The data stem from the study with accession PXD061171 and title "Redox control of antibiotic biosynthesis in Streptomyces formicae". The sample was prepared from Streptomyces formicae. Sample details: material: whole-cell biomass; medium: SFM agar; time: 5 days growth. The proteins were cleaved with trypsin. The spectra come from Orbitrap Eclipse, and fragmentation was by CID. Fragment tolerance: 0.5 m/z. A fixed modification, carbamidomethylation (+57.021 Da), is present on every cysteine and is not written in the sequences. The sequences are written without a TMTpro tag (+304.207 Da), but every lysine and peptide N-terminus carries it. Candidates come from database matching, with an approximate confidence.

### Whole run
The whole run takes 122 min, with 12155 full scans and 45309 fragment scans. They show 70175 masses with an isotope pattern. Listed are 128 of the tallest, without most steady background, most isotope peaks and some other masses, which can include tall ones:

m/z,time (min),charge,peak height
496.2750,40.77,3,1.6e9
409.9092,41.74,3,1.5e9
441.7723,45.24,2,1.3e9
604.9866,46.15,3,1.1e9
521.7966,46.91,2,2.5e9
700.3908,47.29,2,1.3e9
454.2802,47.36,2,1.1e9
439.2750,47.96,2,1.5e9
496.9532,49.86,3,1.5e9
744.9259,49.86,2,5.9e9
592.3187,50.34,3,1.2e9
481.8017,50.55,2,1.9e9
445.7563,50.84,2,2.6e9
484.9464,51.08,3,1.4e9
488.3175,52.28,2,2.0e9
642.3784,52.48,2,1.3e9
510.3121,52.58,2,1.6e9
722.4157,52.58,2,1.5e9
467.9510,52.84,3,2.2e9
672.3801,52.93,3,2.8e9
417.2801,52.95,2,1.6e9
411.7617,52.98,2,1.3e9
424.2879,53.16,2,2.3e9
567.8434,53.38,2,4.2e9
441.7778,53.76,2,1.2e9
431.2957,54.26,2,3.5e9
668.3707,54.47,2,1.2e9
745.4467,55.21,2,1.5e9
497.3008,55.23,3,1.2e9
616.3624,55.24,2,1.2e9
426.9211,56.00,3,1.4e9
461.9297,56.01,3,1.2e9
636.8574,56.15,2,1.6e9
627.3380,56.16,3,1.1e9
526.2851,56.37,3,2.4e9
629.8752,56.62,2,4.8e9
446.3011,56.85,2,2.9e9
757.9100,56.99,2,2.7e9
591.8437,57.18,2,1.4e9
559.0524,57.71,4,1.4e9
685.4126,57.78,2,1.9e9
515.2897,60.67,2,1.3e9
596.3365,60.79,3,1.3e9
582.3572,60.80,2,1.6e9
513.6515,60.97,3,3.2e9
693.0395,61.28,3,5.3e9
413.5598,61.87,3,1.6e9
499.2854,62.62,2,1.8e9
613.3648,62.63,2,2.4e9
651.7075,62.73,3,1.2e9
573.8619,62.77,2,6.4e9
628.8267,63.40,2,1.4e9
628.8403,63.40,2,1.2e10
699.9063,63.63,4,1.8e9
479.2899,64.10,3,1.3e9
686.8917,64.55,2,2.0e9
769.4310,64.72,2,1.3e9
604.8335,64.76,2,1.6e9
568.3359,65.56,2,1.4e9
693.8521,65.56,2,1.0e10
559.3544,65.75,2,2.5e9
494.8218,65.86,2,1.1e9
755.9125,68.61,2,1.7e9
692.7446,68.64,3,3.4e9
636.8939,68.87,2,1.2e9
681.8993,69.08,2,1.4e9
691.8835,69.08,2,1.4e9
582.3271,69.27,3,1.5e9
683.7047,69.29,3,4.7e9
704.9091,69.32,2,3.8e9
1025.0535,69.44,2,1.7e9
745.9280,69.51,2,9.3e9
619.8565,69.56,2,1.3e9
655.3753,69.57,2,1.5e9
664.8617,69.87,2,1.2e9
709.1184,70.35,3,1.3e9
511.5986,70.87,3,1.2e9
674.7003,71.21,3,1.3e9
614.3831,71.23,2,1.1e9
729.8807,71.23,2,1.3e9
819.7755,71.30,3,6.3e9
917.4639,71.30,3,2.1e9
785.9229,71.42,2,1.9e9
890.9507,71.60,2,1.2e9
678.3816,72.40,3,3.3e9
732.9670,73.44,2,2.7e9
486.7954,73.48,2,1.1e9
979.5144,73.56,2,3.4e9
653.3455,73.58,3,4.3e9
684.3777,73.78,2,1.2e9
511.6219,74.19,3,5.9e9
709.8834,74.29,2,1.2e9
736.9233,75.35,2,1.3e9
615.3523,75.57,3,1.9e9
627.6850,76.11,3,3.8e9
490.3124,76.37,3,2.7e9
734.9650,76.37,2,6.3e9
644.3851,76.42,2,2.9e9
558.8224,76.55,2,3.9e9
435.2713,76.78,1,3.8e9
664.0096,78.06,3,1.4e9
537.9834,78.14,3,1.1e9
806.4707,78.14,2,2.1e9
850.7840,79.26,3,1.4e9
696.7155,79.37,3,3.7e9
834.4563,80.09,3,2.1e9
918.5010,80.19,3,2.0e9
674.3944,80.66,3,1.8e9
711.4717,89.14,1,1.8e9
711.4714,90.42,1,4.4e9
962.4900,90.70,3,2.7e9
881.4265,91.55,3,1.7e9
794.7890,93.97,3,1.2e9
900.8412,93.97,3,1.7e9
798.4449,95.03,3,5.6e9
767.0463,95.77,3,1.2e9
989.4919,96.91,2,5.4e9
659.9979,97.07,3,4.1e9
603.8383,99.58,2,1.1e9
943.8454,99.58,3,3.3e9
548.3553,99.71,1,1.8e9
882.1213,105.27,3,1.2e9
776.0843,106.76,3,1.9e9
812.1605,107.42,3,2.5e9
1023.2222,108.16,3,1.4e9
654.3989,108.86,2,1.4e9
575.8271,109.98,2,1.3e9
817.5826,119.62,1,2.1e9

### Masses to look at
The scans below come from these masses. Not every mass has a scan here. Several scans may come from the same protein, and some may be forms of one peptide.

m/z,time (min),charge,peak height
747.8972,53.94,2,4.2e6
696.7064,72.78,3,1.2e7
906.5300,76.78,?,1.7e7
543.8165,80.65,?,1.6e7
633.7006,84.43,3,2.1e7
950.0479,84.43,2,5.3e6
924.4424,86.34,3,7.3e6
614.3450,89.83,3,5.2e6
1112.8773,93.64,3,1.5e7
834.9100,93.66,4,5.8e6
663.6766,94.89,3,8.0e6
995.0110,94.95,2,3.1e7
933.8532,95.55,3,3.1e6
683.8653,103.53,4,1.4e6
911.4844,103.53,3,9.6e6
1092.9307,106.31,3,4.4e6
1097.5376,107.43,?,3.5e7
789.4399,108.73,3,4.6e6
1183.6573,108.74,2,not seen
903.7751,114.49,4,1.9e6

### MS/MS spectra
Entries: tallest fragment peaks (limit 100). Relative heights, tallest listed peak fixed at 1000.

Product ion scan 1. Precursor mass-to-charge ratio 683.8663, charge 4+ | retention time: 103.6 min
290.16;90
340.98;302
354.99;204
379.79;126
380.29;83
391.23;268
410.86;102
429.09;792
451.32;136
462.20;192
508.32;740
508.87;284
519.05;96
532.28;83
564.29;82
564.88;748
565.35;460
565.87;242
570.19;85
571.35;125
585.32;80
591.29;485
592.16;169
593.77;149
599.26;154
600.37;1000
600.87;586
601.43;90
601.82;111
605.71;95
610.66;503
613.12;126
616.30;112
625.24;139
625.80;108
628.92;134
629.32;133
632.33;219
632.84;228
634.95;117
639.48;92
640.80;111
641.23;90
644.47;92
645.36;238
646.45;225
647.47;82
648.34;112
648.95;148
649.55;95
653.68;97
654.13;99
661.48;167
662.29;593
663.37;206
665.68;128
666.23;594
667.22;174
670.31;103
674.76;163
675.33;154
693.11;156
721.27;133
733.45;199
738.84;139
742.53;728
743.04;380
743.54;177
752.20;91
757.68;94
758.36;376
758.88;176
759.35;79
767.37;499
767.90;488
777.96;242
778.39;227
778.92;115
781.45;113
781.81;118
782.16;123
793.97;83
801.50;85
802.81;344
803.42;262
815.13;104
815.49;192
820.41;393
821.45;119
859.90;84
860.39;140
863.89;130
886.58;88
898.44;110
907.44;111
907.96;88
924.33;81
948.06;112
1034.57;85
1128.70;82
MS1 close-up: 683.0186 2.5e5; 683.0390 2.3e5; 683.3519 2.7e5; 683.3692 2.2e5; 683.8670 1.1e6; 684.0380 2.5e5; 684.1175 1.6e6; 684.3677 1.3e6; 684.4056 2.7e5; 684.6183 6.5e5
Labelled peaks:
- y2, 290.16
- y3, 391.23
- y4, 462.20
- y5, 591.29
- y6, 662.29
- y8, 820.41
- y13^2, 625.24
- y14^2, 674.76
- y15^2, 738.84
- y16^2, 767.37
- y17^2, 802.81
- b5, 886.58
- b7, 1128.70
- b12^2, 777.96
- b2 or y11^2, 532.28
- b4 or y16-H2O^2, 758.36
- y5 iso1, 592.16
- y6 iso1, 663.37
- y8 iso1, 821.45
Top candidate: VQLLQELAGQVADGSVSAAEATDR [almost certain]
Protein: Putative DNA-binding protein (KY5_4075c, A0A291QCA2)

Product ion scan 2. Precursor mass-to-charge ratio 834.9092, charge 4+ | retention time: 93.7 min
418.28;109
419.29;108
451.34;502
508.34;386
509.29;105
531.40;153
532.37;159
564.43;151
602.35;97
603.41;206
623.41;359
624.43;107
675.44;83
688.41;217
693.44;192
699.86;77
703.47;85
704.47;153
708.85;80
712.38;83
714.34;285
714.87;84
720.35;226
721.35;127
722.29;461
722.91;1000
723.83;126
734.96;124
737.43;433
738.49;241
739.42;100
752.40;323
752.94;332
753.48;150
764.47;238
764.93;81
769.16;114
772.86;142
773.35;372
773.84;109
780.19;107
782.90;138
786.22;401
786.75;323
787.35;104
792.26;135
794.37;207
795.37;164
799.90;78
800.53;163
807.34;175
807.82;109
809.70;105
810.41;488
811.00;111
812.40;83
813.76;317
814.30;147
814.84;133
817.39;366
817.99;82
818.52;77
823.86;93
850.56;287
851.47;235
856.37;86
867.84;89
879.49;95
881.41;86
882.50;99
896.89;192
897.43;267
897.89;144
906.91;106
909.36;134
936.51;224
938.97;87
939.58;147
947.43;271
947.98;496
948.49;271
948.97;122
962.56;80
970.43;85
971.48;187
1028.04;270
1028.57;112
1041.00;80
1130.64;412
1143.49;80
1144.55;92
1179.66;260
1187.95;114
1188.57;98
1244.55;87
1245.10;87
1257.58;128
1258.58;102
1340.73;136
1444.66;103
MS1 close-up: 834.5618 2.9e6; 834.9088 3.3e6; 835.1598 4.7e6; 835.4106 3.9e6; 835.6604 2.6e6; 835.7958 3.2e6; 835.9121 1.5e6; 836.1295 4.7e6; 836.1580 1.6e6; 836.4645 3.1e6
Labelled peaks:
- y1, 451.34
- y2, 508.34
- y3, 623.41
- y4, 737.43
- y5, 850.56
- y11^2, 752.40
- y12^2, 810.41
- y14^2, 897.43
- y15^2, 947.43
- y16^2, 1041.00
- b4, 794.37
- b5, 881.41
- b6, 1028.57
- b8, 1257.58
- y4-NH3, 720.35
- y2 iso1, 509.29
- y3 iso1, 624.43
- y4-NH3 iso1, 721.35
- y4 iso1, 738.49
- b8 iso1, 1258.58
Top candidate: NFDLSFDNWTSSDPDEQAILNDGK [almost certain]
Protein: Lipoprotein (KY5_4690c, A0A291QDR2)

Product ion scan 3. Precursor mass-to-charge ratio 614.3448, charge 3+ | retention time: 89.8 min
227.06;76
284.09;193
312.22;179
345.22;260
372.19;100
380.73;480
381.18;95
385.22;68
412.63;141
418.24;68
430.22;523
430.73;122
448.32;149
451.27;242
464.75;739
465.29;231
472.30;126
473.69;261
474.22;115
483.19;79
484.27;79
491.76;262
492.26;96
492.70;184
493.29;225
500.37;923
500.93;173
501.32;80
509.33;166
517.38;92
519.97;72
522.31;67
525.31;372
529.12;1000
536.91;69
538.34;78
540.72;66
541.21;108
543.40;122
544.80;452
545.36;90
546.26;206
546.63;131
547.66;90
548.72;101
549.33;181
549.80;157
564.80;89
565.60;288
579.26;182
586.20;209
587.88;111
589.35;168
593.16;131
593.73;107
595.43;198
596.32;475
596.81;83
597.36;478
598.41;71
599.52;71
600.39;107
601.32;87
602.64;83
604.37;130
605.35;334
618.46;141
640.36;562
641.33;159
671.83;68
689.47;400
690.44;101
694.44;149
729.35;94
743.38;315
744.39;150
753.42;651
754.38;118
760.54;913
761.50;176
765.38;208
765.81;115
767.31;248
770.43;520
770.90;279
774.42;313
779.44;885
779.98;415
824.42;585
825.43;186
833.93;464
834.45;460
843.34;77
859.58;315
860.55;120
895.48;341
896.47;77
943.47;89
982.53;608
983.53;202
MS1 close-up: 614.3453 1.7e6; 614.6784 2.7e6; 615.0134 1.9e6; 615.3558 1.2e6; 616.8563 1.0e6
Labelled peaks:
- y2, 312.22
- y4, 525.31
- y5, 640.36
- y6, 753.42
- y7, 824.42
- y8, 895.48
- y8^2, 448.32
- y9, 982.53
- y9^2, 491.76
- y10^2, 541.21
- y11^3, 385.22
- b3, 618.46
- b4, 689.47
- b5, 760.54
- b6, 859.58
- b8^2, 509.33
- b9^2, 544.80
- b13^2, 765.38
- b14^2, 833.93
- b3-H2O, 600.39
- b7-H2O^2, 464.75
- b8-H2O^2, 500.37
- y5 iso1, 641.33
- b4 iso1, 690.44
- y6 iso1, 754.38
- b5 iso1, 761.50
- y7 iso1, 825.43
- b6 iso1, 860.55
- y8 iso1, 896.47
- y9 iso1, 983.53
Top candidate: ELAAAVSAALDNVHR [almost certain]
Protein: Putative two-component system sensor kinase (KY5_2104c, A0A291Q688)

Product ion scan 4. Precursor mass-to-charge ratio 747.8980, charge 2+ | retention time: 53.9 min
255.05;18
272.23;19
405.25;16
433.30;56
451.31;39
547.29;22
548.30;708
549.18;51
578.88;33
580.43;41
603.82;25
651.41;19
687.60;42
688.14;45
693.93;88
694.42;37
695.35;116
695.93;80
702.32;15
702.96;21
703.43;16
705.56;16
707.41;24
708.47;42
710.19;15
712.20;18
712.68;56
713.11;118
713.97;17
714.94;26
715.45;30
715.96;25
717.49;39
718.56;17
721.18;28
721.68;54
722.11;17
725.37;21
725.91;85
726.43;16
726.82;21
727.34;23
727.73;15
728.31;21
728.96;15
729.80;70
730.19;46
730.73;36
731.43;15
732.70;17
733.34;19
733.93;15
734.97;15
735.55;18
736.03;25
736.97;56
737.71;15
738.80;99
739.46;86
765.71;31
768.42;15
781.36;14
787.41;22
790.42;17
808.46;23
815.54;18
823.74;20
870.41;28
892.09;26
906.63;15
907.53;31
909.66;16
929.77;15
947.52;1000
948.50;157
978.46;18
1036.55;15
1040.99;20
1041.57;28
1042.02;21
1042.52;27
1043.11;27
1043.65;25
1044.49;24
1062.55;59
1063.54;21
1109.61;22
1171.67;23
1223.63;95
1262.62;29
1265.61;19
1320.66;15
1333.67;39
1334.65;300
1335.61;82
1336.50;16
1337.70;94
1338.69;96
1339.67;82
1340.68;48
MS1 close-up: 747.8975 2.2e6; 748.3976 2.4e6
Labelled peaks:
- y8, 947.52
- y9, 1062.55
- b1, 433.30
- b2, 548.30
- b4, 808.46
- b7, 1109.61
- b8, 1223.63
- prec-H2O^2, 738.80
- b2 iso1, 549.18
- y8 iso1, 948.50
- y9 iso1, 1063.54
Top candidate: QDPYTSLNPR [almost certain]
Protein: Oligopeptide transport ATP-binding protein OppF (KY5_5215, A0A291QFJ7)

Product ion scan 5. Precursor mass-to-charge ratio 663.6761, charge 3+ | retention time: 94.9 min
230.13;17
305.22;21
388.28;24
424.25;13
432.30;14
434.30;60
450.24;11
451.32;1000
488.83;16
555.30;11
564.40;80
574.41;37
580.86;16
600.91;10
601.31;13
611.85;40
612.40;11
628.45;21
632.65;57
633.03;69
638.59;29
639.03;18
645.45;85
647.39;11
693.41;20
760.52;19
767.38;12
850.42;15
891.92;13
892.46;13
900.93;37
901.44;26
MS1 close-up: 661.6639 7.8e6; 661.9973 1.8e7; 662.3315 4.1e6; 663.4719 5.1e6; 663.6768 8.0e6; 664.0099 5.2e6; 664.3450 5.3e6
Labelled peaks:
- b9^2, 611.85
- b10^2, 693.41
- b14^2, 900.93
Top candidate: AVDGISFDLYQGETLG [about even]
Protein: Oligopeptide transport ATP-binding protein OppF (KY5_5215, A0A291QFJ7), if the peptide is right

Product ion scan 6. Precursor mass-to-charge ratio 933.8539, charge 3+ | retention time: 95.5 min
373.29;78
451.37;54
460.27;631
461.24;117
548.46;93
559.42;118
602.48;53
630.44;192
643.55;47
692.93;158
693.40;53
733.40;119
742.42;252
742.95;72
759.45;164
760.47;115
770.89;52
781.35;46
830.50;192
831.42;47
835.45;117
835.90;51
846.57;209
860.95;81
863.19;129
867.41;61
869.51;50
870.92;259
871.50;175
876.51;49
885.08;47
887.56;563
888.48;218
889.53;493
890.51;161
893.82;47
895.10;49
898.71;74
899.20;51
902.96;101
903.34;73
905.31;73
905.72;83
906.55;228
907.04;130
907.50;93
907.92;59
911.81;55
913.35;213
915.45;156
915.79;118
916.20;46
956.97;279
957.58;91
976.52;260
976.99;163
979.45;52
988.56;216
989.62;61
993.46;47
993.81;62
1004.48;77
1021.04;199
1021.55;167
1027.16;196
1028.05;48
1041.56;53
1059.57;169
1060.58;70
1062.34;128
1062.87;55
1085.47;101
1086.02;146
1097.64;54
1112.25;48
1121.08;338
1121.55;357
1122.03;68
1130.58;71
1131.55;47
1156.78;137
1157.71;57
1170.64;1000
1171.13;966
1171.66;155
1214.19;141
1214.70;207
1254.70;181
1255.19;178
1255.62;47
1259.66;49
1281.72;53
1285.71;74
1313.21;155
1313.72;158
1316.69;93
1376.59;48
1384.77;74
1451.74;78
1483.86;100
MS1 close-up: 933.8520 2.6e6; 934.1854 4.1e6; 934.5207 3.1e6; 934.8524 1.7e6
Labelled peaks:
- y3, 373.29
- y4, 460.27
- y5, 559.42
- y6, 630.44
- y7, 759.45
- y8, 830.50
- y9, 887.56
- y10, 988.56
- y11, 1059.57
- y12, 1130.58
- y13, 1259.66
- y14, 1316.69
- b3, 602.48
- b6, 889.53
- b9, 1156.78
- b10, 1285.71
- b11, 1384.77
- b12, 1483.86
- b14^2, 835.45
- b15^2, 870.92
- b16^2, 906.55
- b17^2, 956.97
- b19^2, 1021.55
- b20^2, 1085.47
- b21^2, 1121.55
- b22^2, 1170.64
- b23^2, 1214.19
- b25^2, 1313.21
- y9-H2O, 869.51
- y11-H2O, 1041.56
- b18-H2O^2, 976.52
- b21-H2O^2, 1112.25
- b24-H2O^2, 1254.70
- y4 iso1, 461.24
- y8 iso1, 831.42
- y9 iso1, 888.48
- b6 iso1, 890.51
- y10 iso1, 989.62
- y11 iso1, 1060.58
- y12 iso1, 1131.55
- b9 iso1, 1157.71
Top candidate: AILSAEPGIEVVGEAATGAEAVSVVR [almost certain]
Protein: Two-component system response regulator (KY5_1795, A0A291Q5Q6)

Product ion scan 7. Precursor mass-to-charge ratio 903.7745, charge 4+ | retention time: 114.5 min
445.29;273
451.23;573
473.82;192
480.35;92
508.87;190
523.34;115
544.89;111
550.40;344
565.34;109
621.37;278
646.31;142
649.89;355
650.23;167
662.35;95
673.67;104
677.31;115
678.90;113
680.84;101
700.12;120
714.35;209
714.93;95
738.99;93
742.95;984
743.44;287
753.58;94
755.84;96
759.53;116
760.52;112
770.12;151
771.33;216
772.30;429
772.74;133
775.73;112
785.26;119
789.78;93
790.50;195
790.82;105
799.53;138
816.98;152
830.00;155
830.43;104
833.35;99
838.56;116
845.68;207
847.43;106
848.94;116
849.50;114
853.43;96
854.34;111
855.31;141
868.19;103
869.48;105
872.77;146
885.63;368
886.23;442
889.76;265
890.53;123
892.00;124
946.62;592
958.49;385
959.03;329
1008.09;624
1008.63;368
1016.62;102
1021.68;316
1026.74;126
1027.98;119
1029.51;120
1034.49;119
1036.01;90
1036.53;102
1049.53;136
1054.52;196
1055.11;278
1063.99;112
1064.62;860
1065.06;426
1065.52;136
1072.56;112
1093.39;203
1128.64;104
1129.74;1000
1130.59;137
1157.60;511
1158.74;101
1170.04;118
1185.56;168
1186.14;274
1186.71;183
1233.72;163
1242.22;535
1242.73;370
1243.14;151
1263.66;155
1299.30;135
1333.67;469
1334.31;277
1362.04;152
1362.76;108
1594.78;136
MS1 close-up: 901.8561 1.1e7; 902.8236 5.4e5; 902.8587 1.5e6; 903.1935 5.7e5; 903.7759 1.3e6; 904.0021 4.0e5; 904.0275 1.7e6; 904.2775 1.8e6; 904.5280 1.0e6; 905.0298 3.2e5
Labelled peaks:
- y1, 451.23
- y2, 550.40
- y6, 946.62
- y6^2, 473.82
- y7^2, 523.34
- y9^2, 621.37
- y10^2, 649.89
- y12^2, 742.95
- y13^2, 799.53
- y14^2, 848.94
- y21^2, 1242.22
- b4, 759.53
- b7, 1016.62
- b8, 1129.74
- b15^2, 958.49
- b16^2, 1008.09
- b17^2, 1064.62
- b18^2, 1093.39
- b19^2, 1157.60
- b20^2, 1186.14
- b23^2, 1333.67
- y24^2 or b24^2, 1362.76
- b8 iso1, 1130.59
Top candidate: DLIIEAGLPSEVFQVVLGEGPVVGPELVK [almost certain]
Protein: succinate-semialdehyde dehydrogenase (NADP(+)) (KY5_4868, A0A291QED9)

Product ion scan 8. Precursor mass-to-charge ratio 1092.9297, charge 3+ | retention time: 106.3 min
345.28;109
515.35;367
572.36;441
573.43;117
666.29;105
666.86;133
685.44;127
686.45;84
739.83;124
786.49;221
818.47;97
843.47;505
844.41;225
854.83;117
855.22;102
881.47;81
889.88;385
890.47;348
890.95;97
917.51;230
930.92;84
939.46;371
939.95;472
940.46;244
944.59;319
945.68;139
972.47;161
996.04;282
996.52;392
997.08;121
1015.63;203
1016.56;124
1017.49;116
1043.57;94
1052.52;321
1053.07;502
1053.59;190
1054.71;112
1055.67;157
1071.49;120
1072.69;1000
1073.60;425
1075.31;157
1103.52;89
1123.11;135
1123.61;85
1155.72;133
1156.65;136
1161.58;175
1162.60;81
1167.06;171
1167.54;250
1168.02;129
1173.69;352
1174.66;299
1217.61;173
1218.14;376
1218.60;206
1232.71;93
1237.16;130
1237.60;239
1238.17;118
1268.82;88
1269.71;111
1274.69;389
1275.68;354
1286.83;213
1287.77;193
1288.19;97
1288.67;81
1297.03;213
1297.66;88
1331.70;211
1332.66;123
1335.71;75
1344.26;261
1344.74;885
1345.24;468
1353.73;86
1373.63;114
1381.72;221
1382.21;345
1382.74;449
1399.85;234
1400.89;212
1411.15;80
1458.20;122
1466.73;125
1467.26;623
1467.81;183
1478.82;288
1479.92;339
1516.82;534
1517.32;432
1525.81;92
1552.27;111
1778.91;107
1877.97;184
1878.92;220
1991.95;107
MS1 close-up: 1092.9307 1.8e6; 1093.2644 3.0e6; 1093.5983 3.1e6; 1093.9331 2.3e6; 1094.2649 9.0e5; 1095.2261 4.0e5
Labelled peaks:
- y3, 345.28
- y5, 515.35
- y6, 572.36
- y7, 685.44
- y8, 786.49
- y9, 843.47
- y10, 944.59
- y11, 1015.63
- y12, 1072.69
- y13, 1173.69
- y14, 1286.83
- y15, 1399.85
- y24^2, 1123.61
- b5, 818.47
- b6, 917.51
- b8, 1161.58
- b9, 1274.69
- b10, 1331.70
- b11, 1478.82
- b15, 1778.91
- b15^2, 889.88
- b16, 1877.97
- b16^2, 939.95
- b17^2, 996.52
- b18^2, 1052.52
- b21^2, 1167.06
- b22^2, 1218.14
- b24^2, 1297.03
- b26^2, 1382.21
- b28^2, 1467.26
- y13-NH3, 1156.65
- y14-NH3, 1269.71
- b18-H2O^2, 1043.57
- b23-H2O^2, 1237.16
- b25-H2O^2, 1344.26
- y6 iso1, 573.43
- y9 iso1, 844.41
- y10 iso1, 945.68
- y11 iso1, 1016.56
- y12 iso1, 1073.60
- b8 iso1, 1162.60
- y13 iso1, 1174.66
- b9 iso1, 1275.68
- y14 iso1, 1287.77
- b10 iso1, 1332.66
- y15 iso1, 1400.89
- b16 iso1, 1878.92
Top candidate: AQQSVVDELGFGDGAVLITGATGTLGGLVAR [almost certain]
Protein: Malonyl CoA-acyl carrier protein transacylase (KY5_7336, A0A291QLK1)

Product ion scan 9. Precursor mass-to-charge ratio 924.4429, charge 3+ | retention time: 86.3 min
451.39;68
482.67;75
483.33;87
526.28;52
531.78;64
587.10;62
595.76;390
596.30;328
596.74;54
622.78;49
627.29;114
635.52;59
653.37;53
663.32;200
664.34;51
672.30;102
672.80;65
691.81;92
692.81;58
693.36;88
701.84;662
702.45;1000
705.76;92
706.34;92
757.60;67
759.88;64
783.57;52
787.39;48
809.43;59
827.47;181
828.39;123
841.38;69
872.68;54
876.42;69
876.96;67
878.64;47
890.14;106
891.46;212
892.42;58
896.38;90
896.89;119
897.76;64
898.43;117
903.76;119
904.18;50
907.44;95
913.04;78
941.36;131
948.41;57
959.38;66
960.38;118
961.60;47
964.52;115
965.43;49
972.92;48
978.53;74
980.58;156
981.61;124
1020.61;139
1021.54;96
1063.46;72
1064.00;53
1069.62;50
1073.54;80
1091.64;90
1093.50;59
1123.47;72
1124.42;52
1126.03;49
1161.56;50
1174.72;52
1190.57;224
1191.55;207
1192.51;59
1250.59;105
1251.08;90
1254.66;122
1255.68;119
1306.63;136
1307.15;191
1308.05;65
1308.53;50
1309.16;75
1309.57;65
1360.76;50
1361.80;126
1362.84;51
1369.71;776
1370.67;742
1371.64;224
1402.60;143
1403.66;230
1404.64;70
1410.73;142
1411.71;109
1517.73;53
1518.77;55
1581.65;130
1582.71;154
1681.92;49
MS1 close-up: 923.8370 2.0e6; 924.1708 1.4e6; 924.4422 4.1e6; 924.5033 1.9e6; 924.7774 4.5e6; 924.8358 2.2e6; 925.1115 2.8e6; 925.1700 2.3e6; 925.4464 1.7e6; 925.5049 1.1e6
Labelled peaks:
- y4, 526.28
- y5, 627.29
- y7, 827.47
- y8, 964.52
- y9, 1093.50
- y10, 1190.57
- y10^2, 595.76
- y11^2, 653.37
- y12, 1402.60
- y12^2, 701.84
- y13, 1517.73
- y16^2, 941.36
- b3, 663.32
- b5, 891.46
- b6, 978.53
- b7, 1091.64
- b8, 1254.66
- b9, 1369.71
- b11, 1581.65
- b14^2, 972.92
- b17^2, 1123.47
- y7-H2O, 809.43
- b6-H2O, 960.38
- b3 iso1, 664.34
- y7 iso1, 828.39
- b5 iso1, 892.42
- y8 iso1, 965.43
- y10 iso1, 1191.55
- b9 iso1, 1370.67
- y13 iso1, 1518.77
- b11 iso1, 1582.71
Top candidate: GWDLDSLYDPDPEHSLTTYSR [almost certain]
Protein: Malonyl CoA-acyl carrier protein transacylase (KY5_7336, A0A291QLK1)

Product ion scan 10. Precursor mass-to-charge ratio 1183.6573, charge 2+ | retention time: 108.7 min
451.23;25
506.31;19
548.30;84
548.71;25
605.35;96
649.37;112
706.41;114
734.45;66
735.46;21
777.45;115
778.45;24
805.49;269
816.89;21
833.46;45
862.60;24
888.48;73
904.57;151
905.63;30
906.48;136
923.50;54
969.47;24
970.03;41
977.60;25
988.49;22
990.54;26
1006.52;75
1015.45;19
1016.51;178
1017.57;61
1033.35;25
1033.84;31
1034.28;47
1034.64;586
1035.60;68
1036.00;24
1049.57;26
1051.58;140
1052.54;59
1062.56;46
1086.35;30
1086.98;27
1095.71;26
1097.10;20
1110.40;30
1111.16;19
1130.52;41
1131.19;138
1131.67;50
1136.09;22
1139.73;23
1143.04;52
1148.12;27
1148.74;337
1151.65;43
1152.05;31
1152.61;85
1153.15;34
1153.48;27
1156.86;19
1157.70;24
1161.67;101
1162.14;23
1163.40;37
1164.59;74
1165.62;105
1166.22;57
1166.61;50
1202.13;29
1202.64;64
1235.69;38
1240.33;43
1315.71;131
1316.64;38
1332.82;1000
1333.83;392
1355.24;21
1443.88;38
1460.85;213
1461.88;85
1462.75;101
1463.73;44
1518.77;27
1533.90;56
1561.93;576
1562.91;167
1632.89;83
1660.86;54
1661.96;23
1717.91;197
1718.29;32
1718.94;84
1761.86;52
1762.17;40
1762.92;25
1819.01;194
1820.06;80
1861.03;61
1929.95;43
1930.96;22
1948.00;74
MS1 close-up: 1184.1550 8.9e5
Labelled peaks:
- y4, 506.31
- y5, 605.35
- y6, 734.45
- y7, 833.46
- y8, 904.57
- y9, 1051.58
- y10, 1164.59
- y11, 1235.69
- y12, 1332.82
- y13, 1460.85
- y14, 1561.93
- y15, 1660.86
- y16, 1717.91
- y17, 1819.01
- y18, 1948.00
- b2, 548.30
- b3, 649.37
- b4, 706.41
- b5, 805.49
- b6, 906.48
- b7, 1034.64
- b8, 1131.67
- b9, 1202.64
- b10, 1315.71
- b11, 1462.75
- b12, 1533.90
- b13, 1632.89
- b14, 1761.86
- b15, 1861.03
- y13-NH3, 1443.88
- b6-H2O, 888.48
- b7-H2O, 1016.51
- a5, 777.45
- a7, 1006.52
- y6 iso1, 735.46
- y8 iso1, 905.63
- b7 iso1, 1035.60
- y9 iso1, 1052.54
- b10 iso1, 1316.64
- y12 iso1, 1333.83
- y13 iso1, 1461.88
- b11 iso1, 1463.73
- y14 iso1, 1562.91
- y15 iso1, 1661.96
- y17 iso1, 1820.06
Top candidate: NETGVTQPALFAVEVALFR [almost certain]
Protein: Malonyl CoA-acyl carrier protein transacylase (KY5_7336, A0A291QLK1)

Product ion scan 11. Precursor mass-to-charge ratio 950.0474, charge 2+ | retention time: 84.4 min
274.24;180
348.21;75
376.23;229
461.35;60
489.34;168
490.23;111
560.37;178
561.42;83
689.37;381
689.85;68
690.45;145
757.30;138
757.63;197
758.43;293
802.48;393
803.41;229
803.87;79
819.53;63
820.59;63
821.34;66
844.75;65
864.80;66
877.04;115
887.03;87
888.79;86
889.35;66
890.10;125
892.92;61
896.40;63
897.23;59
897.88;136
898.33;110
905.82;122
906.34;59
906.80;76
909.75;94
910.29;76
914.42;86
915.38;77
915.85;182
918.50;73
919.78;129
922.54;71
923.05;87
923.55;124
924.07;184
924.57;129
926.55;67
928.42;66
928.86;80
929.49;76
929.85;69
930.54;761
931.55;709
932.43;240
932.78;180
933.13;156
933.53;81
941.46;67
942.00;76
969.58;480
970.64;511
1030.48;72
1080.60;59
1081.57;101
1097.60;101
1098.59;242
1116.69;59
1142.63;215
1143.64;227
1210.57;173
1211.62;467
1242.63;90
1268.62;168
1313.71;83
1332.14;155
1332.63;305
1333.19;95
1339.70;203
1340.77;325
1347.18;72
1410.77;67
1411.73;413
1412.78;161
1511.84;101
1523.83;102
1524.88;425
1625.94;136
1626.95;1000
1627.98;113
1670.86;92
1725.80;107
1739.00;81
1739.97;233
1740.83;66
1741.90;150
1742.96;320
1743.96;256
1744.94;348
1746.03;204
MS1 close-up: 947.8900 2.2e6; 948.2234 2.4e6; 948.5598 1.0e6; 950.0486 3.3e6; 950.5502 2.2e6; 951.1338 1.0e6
Labelled peaks:
- y2, 274.24
- y7, 757.30
- y9, 969.58
- y10, 1097.60
- y11, 1210.57
- y12, 1339.70
- y13, 1410.77
- y14, 1523.83
- b1, 376.23
- b2, 489.34
- b3, 560.37
- b4, 689.37
- b5, 802.48
- b6, 930.54
- b8, 1142.63
- b11, 1411.73
- b13, 1625.94
- y10-NH3, 1080.60
- a1, 348.21
- a2, 461.35
- b3 iso1, 561.42
- b5 iso1, 803.41
- b11 iso1, 1412.78
Top candidate: ALAELQPDVAVVDVR [almost certain]
Protein: Putative two-component system response regulator (KY5_2211, A0A291Q682)

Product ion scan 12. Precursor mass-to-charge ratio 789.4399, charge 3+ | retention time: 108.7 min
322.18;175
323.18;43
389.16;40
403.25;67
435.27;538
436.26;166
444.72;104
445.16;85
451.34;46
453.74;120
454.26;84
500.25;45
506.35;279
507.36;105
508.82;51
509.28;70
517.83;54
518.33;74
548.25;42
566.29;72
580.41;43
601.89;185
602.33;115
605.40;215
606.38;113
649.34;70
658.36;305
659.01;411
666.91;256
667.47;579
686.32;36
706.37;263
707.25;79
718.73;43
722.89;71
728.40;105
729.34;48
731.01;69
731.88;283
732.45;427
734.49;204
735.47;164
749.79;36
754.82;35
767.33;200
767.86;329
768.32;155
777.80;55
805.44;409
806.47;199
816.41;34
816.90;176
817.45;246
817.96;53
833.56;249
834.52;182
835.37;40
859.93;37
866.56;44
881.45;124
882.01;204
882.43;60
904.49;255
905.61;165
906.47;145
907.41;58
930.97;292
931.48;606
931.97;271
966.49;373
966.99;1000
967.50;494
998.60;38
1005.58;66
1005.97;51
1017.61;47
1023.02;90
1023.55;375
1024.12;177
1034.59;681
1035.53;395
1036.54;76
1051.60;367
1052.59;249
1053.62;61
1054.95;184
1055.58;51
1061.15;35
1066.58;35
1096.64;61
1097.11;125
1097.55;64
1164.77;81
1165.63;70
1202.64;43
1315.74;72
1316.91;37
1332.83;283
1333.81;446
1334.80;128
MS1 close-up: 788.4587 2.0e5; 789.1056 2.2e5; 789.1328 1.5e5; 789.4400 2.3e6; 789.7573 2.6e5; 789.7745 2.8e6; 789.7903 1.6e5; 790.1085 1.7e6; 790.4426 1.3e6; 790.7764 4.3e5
The same neutral mass as scan 10, at another charge and at about the same time. The peaks in common include scan 10's y4, y5, y6, y7, y8, y9, y10 and y12.
Labelled peaks:
- y2, 322.18
- y3, 435.27
- y4, 506.35
- y5, 605.40
- y6, 734.49
- y7, 833.56
- y8, 904.49
- y9, 1051.60
- y10, 1164.77
- y12, 1332.83
- y12^2, 666.91
- y13^2, 731.01
- b2, 548.25
- b3, 649.34
- b4, 706.37
- b5, 805.44
- b7, 1034.59
- b9, 1202.64
- b9^2, 601.89
- b10, 1315.74
- b10^2, 658.36
- b11^2, 731.88
- b12^2, 767.86
- b13^2, 817.45
- b14^2, 881.45
- b15^2, 931.48
- b16^2, 966.99
- b17^2, 1023.55
- b18^2, 1096.64
- b7-NH3, 1017.61
- y3 iso1, 436.26
- y4 iso1, 507.36
- y5 iso1, 606.38
- b4 iso1, 707.25
- b5 iso1, 806.47
- y8 iso1, 905.61
- b7 iso1, 1035.53
- y9 iso1, 1052.59
- y10 iso1, 1165.63
- b10 iso1, 1316.91
Top candidate: NETGVTQPALFAVEVALFR [almost certain]
Protein: Malonyl CoA-acyl carrier protein transacylase (KY5_7336, A0A291QLK1)

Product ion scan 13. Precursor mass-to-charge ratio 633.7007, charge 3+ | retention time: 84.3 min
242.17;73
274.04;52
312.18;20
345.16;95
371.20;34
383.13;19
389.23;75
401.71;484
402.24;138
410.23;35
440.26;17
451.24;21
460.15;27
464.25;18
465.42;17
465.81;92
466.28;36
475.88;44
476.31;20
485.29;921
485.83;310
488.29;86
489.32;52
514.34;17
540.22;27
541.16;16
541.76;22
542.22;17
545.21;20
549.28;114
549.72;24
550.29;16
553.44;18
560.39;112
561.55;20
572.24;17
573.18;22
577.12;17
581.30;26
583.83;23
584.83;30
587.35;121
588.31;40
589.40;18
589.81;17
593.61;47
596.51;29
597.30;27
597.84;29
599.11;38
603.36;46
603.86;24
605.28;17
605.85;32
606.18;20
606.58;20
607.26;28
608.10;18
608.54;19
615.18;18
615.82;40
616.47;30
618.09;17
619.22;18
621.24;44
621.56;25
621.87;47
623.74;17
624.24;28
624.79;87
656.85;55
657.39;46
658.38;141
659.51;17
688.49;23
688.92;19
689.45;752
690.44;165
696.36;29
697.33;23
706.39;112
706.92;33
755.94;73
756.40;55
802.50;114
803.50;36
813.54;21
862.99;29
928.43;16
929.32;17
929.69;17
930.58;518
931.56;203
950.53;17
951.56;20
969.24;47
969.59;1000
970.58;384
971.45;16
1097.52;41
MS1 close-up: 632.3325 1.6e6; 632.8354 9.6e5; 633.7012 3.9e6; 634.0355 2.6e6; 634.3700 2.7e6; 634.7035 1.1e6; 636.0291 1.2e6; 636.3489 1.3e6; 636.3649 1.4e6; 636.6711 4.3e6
The same neutral mass as scan 11, at another charge and at about the same time. The peaks in common include scan 11's b3, b4, b5, b6, y9 and y10.
Labelled peaks:
- y3, 389.23
- y4, 488.29
- y5, 587.35
- y6, 658.38
- y9, 969.59
- y9^2, 485.29
- y10, 1097.52
- y10^2, 549.28
- y11^2, 605.85
- b3, 560.39
- b4, 689.45
- b4^2, 345.16
- b5, 802.50
- b5^2, 401.71
- b6, 930.58
- b6^2, 465.81
- b10^2, 656.85
- b12^2, 755.94
- b13^2, 813.54
- b14^2, 862.99
- y3-H2O, 371.20
- b3 iso1, 561.55
- y5 iso1, 588.31
- y6 iso1, 659.51
- b4 iso1, 690.44
- b5 iso1, 803.50
- b6 iso1, 931.56
- y9 iso1, 970.58
Top candidate: ALAELQPDVAVVDVR [almost certain]
Protein: Putative two-component system response regulator (KY5_2211, A0A291Q682)

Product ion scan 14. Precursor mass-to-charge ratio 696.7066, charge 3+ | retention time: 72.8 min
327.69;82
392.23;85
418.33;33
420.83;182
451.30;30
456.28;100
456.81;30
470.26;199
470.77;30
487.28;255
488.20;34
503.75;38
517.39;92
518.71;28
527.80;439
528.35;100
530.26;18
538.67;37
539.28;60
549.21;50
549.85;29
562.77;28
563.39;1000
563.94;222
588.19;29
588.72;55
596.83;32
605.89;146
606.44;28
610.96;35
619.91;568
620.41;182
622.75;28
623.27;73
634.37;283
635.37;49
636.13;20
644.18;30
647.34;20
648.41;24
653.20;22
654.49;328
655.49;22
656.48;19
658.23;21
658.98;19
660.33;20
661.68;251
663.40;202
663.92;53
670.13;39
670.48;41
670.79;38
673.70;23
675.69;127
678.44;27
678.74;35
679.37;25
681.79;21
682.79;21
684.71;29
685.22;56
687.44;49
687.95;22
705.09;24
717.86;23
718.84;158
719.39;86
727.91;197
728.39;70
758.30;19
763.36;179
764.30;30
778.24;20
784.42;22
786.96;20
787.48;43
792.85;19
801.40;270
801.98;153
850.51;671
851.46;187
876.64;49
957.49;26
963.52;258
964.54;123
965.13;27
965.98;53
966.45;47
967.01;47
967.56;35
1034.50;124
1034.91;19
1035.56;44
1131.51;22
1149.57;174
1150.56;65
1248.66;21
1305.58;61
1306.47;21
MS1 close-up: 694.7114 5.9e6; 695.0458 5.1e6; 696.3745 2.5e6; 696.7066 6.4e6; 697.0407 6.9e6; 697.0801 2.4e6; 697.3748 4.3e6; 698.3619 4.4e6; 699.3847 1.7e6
Labelled peaks:
- y4, 487.28
- y5, 634.37
- y6, 763.36
- y7, 850.51
- y8, 963.52
- y9, 1034.50
- y10, 1149.57
- y11, 1248.66
- y12, 1305.58
- y13^2, 717.86
- b1, 418.33
- b2, 517.39
- b3, 654.49
- b3^2, 327.69
- b4^2, 392.23
- b5^2, 420.83
- b7^2, 527.80
- b8^2, 563.39
- b9^2, 619.91
- b10^2, 663.40
- b11^2, 727.91
- b12^2, 801.40
- b15^2, 957.49
- b11-H2O^2, 718.84
- y4-NH3 or b6^2, 470.26
- y4 iso1, 488.20
- y5 iso1, 635.37
- b3 iso1, 655.49
- y6 iso1, 764.30
- y7 iso1, 851.46
- y8 iso1, 964.54
- y10 iso1, 1150.56
- y12 iso1, 1306.47
Top candidate: LVHEGVDAISEFPTNR [almost certain]
Protein: Malonyl CoA-acyl carrier protein transacylase (KY5_7336, A0A291QLK1)

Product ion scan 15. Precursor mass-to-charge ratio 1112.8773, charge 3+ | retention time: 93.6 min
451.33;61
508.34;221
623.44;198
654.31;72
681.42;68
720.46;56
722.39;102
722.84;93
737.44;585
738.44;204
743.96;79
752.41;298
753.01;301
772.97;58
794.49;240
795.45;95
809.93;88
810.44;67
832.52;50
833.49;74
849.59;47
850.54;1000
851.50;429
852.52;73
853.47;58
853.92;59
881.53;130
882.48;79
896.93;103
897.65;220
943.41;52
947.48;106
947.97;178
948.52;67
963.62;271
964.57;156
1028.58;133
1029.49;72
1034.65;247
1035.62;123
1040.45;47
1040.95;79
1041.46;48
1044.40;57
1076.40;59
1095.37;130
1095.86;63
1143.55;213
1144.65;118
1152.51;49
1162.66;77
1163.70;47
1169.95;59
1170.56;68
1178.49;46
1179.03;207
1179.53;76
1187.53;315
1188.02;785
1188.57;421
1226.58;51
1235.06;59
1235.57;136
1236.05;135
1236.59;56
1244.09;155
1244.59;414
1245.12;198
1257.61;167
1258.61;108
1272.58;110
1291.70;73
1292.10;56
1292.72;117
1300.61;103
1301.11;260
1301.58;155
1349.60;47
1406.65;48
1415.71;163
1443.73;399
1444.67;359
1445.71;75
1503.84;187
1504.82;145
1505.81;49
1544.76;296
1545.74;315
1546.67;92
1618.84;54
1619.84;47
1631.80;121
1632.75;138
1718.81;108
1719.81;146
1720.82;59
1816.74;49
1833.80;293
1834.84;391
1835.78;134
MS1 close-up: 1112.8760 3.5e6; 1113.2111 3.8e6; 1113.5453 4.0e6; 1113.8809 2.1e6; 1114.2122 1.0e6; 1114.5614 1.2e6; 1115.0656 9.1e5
The same neutral mass as scan 2, at another charge and at about the same time. Recurring here: scan 2's y2, y3, y4, y5, y11^2, y12^2, y14^2 and y15^2.
Labelled peaks:
- y1, 451.33
- y2, 508.34
- y3, 623.44
- y4, 737.44
- y5, 850.54
- y6, 963.62
- y7, 1034.65
- y8, 1162.66
- y9, 1291.70
- y11, 1503.84
- y11^2, 752.41
- y12, 1618.84
- y12^2, 809.93
- y13^2, 853.92
- y14^2, 896.93
- y15^2, 947.48
- y16^2, 1040.45
- y20^2, 1272.58
- b3, 681.42
- b4, 794.49
- b5, 881.53
- b6, 1028.58
- b7, 1143.55
- b8, 1257.61
- b9^2, 722.39
- b10, 1544.76
- b11, 1631.80
- b12, 1718.81
- b13, 1833.80
- b18^2, 1188.02
- b19^2, 1244.09
- b20^2, 1300.61
- y4-NH3, 720.46
- y5-H2O, 832.52
- y5-NH3, 833.49
- b19-H2O^2, 1235.06
- b9 or b23^2, 1443.73
- y4 iso1, 738.44
- b4 iso1, 795.45
- y5 iso1, 851.50
- b5 iso1, 882.48
- y6 iso1, 964.57
- b6 iso1, 1029.49
- y7 iso1, 1035.62
- y8 iso1, 1163.70
- b8 iso1, 1258.61
- y11 iso1, 1504.82
- b10 iso1, 1545.74
- y12 iso1, 1619.84
- b11 iso1, 1632.75
- b13 iso1, 1834.84
Top candidate: NFDLSFDNWTSSDPDEQAILNDGK [almost certain]
Protein: Lipoprotein (KY5_4690c, A0A291QDR2)

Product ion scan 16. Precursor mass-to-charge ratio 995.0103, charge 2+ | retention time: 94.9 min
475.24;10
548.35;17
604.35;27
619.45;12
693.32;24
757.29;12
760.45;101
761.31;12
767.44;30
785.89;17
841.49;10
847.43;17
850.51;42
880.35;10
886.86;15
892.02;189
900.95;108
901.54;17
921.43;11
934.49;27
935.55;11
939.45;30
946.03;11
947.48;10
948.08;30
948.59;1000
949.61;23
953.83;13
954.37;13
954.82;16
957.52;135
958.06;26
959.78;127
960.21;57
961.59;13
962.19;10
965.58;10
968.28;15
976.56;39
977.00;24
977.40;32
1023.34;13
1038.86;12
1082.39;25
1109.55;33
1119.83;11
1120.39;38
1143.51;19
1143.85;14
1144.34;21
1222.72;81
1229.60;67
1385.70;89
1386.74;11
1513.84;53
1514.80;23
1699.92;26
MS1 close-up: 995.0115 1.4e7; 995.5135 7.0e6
Labelled peaks:
- y6, 604.35
- y7, 767.44
- y11, 1229.60
- b5, 760.45
- b8, 1109.55
- b9, 1222.72
- b10, 1385.70
- b11, 1513.84
- b13, 1699.92
- b7-H2O, 976.56
- b5 iso1, 761.31
- b10 iso1, 1386.74
Top candidate: AVDGISFDLYQGETLG [almost certain]
Protein: Oligopeptide transport ATP-binding protein OppF (KY5_5215, A0A291QFJ7)

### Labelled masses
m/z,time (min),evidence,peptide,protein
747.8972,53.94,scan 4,QDPYTSLNPR,Oligopeptide transport ATP-binding protein OppF (A0A291QFJ7)
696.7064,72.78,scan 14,LVHEGVDAISEFPTNR,Malonyl CoA-acyl carrier protein transacylase (A0A291QLK1)
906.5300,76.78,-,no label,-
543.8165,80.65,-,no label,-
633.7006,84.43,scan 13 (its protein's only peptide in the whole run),ALAELQPDVAVVDVR,Putative two-component system response regulator (A0A291Q682) (rests on one peptide)
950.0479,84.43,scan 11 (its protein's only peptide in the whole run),ALAELQPDVAVVDVR,Putative two-component system response regulator (A0A291Q682) (rests on one peptide)
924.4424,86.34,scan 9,GWDLDSLYDPDPEHSLTTYSR,Malonyl CoA-acyl carrier protein transacylase (A0A291QLK1)
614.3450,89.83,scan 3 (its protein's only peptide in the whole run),ELAAAVSAALDNVHR,Putative two-component system sensor kinase (A0A291Q688) (rests on one peptide)
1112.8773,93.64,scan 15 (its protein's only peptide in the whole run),NFDLSFDNWTSSDPDEQAILNDGK,Lipoprotein (A0A291QDR2) (rests on one peptide)
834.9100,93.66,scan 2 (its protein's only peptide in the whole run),NFDLSFDNWTSSDPDEQAILNDGK,Lipoprotein (A0A291QDR2) (rests on one peptide)
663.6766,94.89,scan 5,AVDGISFDLYQGETLG (uncertain),"Oligopeptide transport ATP-binding protein OppF (A0A291QFJ7), if the peptide is right"
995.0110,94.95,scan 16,AVDGISFDLYQGETLG,Oligopeptide transport ATP-binding protein OppF (A0A291QFJ7)
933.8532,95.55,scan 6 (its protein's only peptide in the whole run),AILSAEPGIEVVGEAATGAEAVSVVR,Two-component system response regulator (A0A291Q5Q6) (rests on one peptide)
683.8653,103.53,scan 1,VQLLQELAGQVADGSVSAAEATDR,Putative DNA-binding protein (A0A291QCA2)
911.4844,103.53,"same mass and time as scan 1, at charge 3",VQLLQELAGQVADGSVSAAEATDR,Putative DNA-binding protein (A0A291QCA2)
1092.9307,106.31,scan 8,AQQSVVDELGFGDGAVLITGATGTLGGLVAR,Malonyl CoA-acyl carrier protein transacylase (A0A291QLK1)
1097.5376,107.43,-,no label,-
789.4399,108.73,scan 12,NETGVTQPALFAVEVALFR,Malonyl CoA-acyl carrier protein transacylase (A0A291QLK1)
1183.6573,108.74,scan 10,NETGVTQPALFAVEVALFR,Malonyl CoA-acyl carrier protein transacylase (A0A291QLK1)
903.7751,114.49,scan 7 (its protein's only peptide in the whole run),DLIIEAGLPSEVFQVVLGEGPVVGPELVK,succinate-semialdehyde dehydrogenase (NADP(+)) (A0A291QED9) (rests on one peptide)

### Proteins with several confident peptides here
- Scans 4 and 16: 2 peptides of Oligopeptide transport ATP-binding protein OppF (KY5_5215, A0A291QFJ7). These scans cover residues 75-90 and 144-153 of its 384 residues. Scan 5 may belong here too.
- Scans 8, 9, 10, 12 and 14: 4 peptides of Malonyl CoA-acyl carrier protein transacylase (KY5_7336, A0A291QLK1). These scans cover residues 615-633, 2857-2887, 3283-3303 and 6682-6697 of its 8220 residues.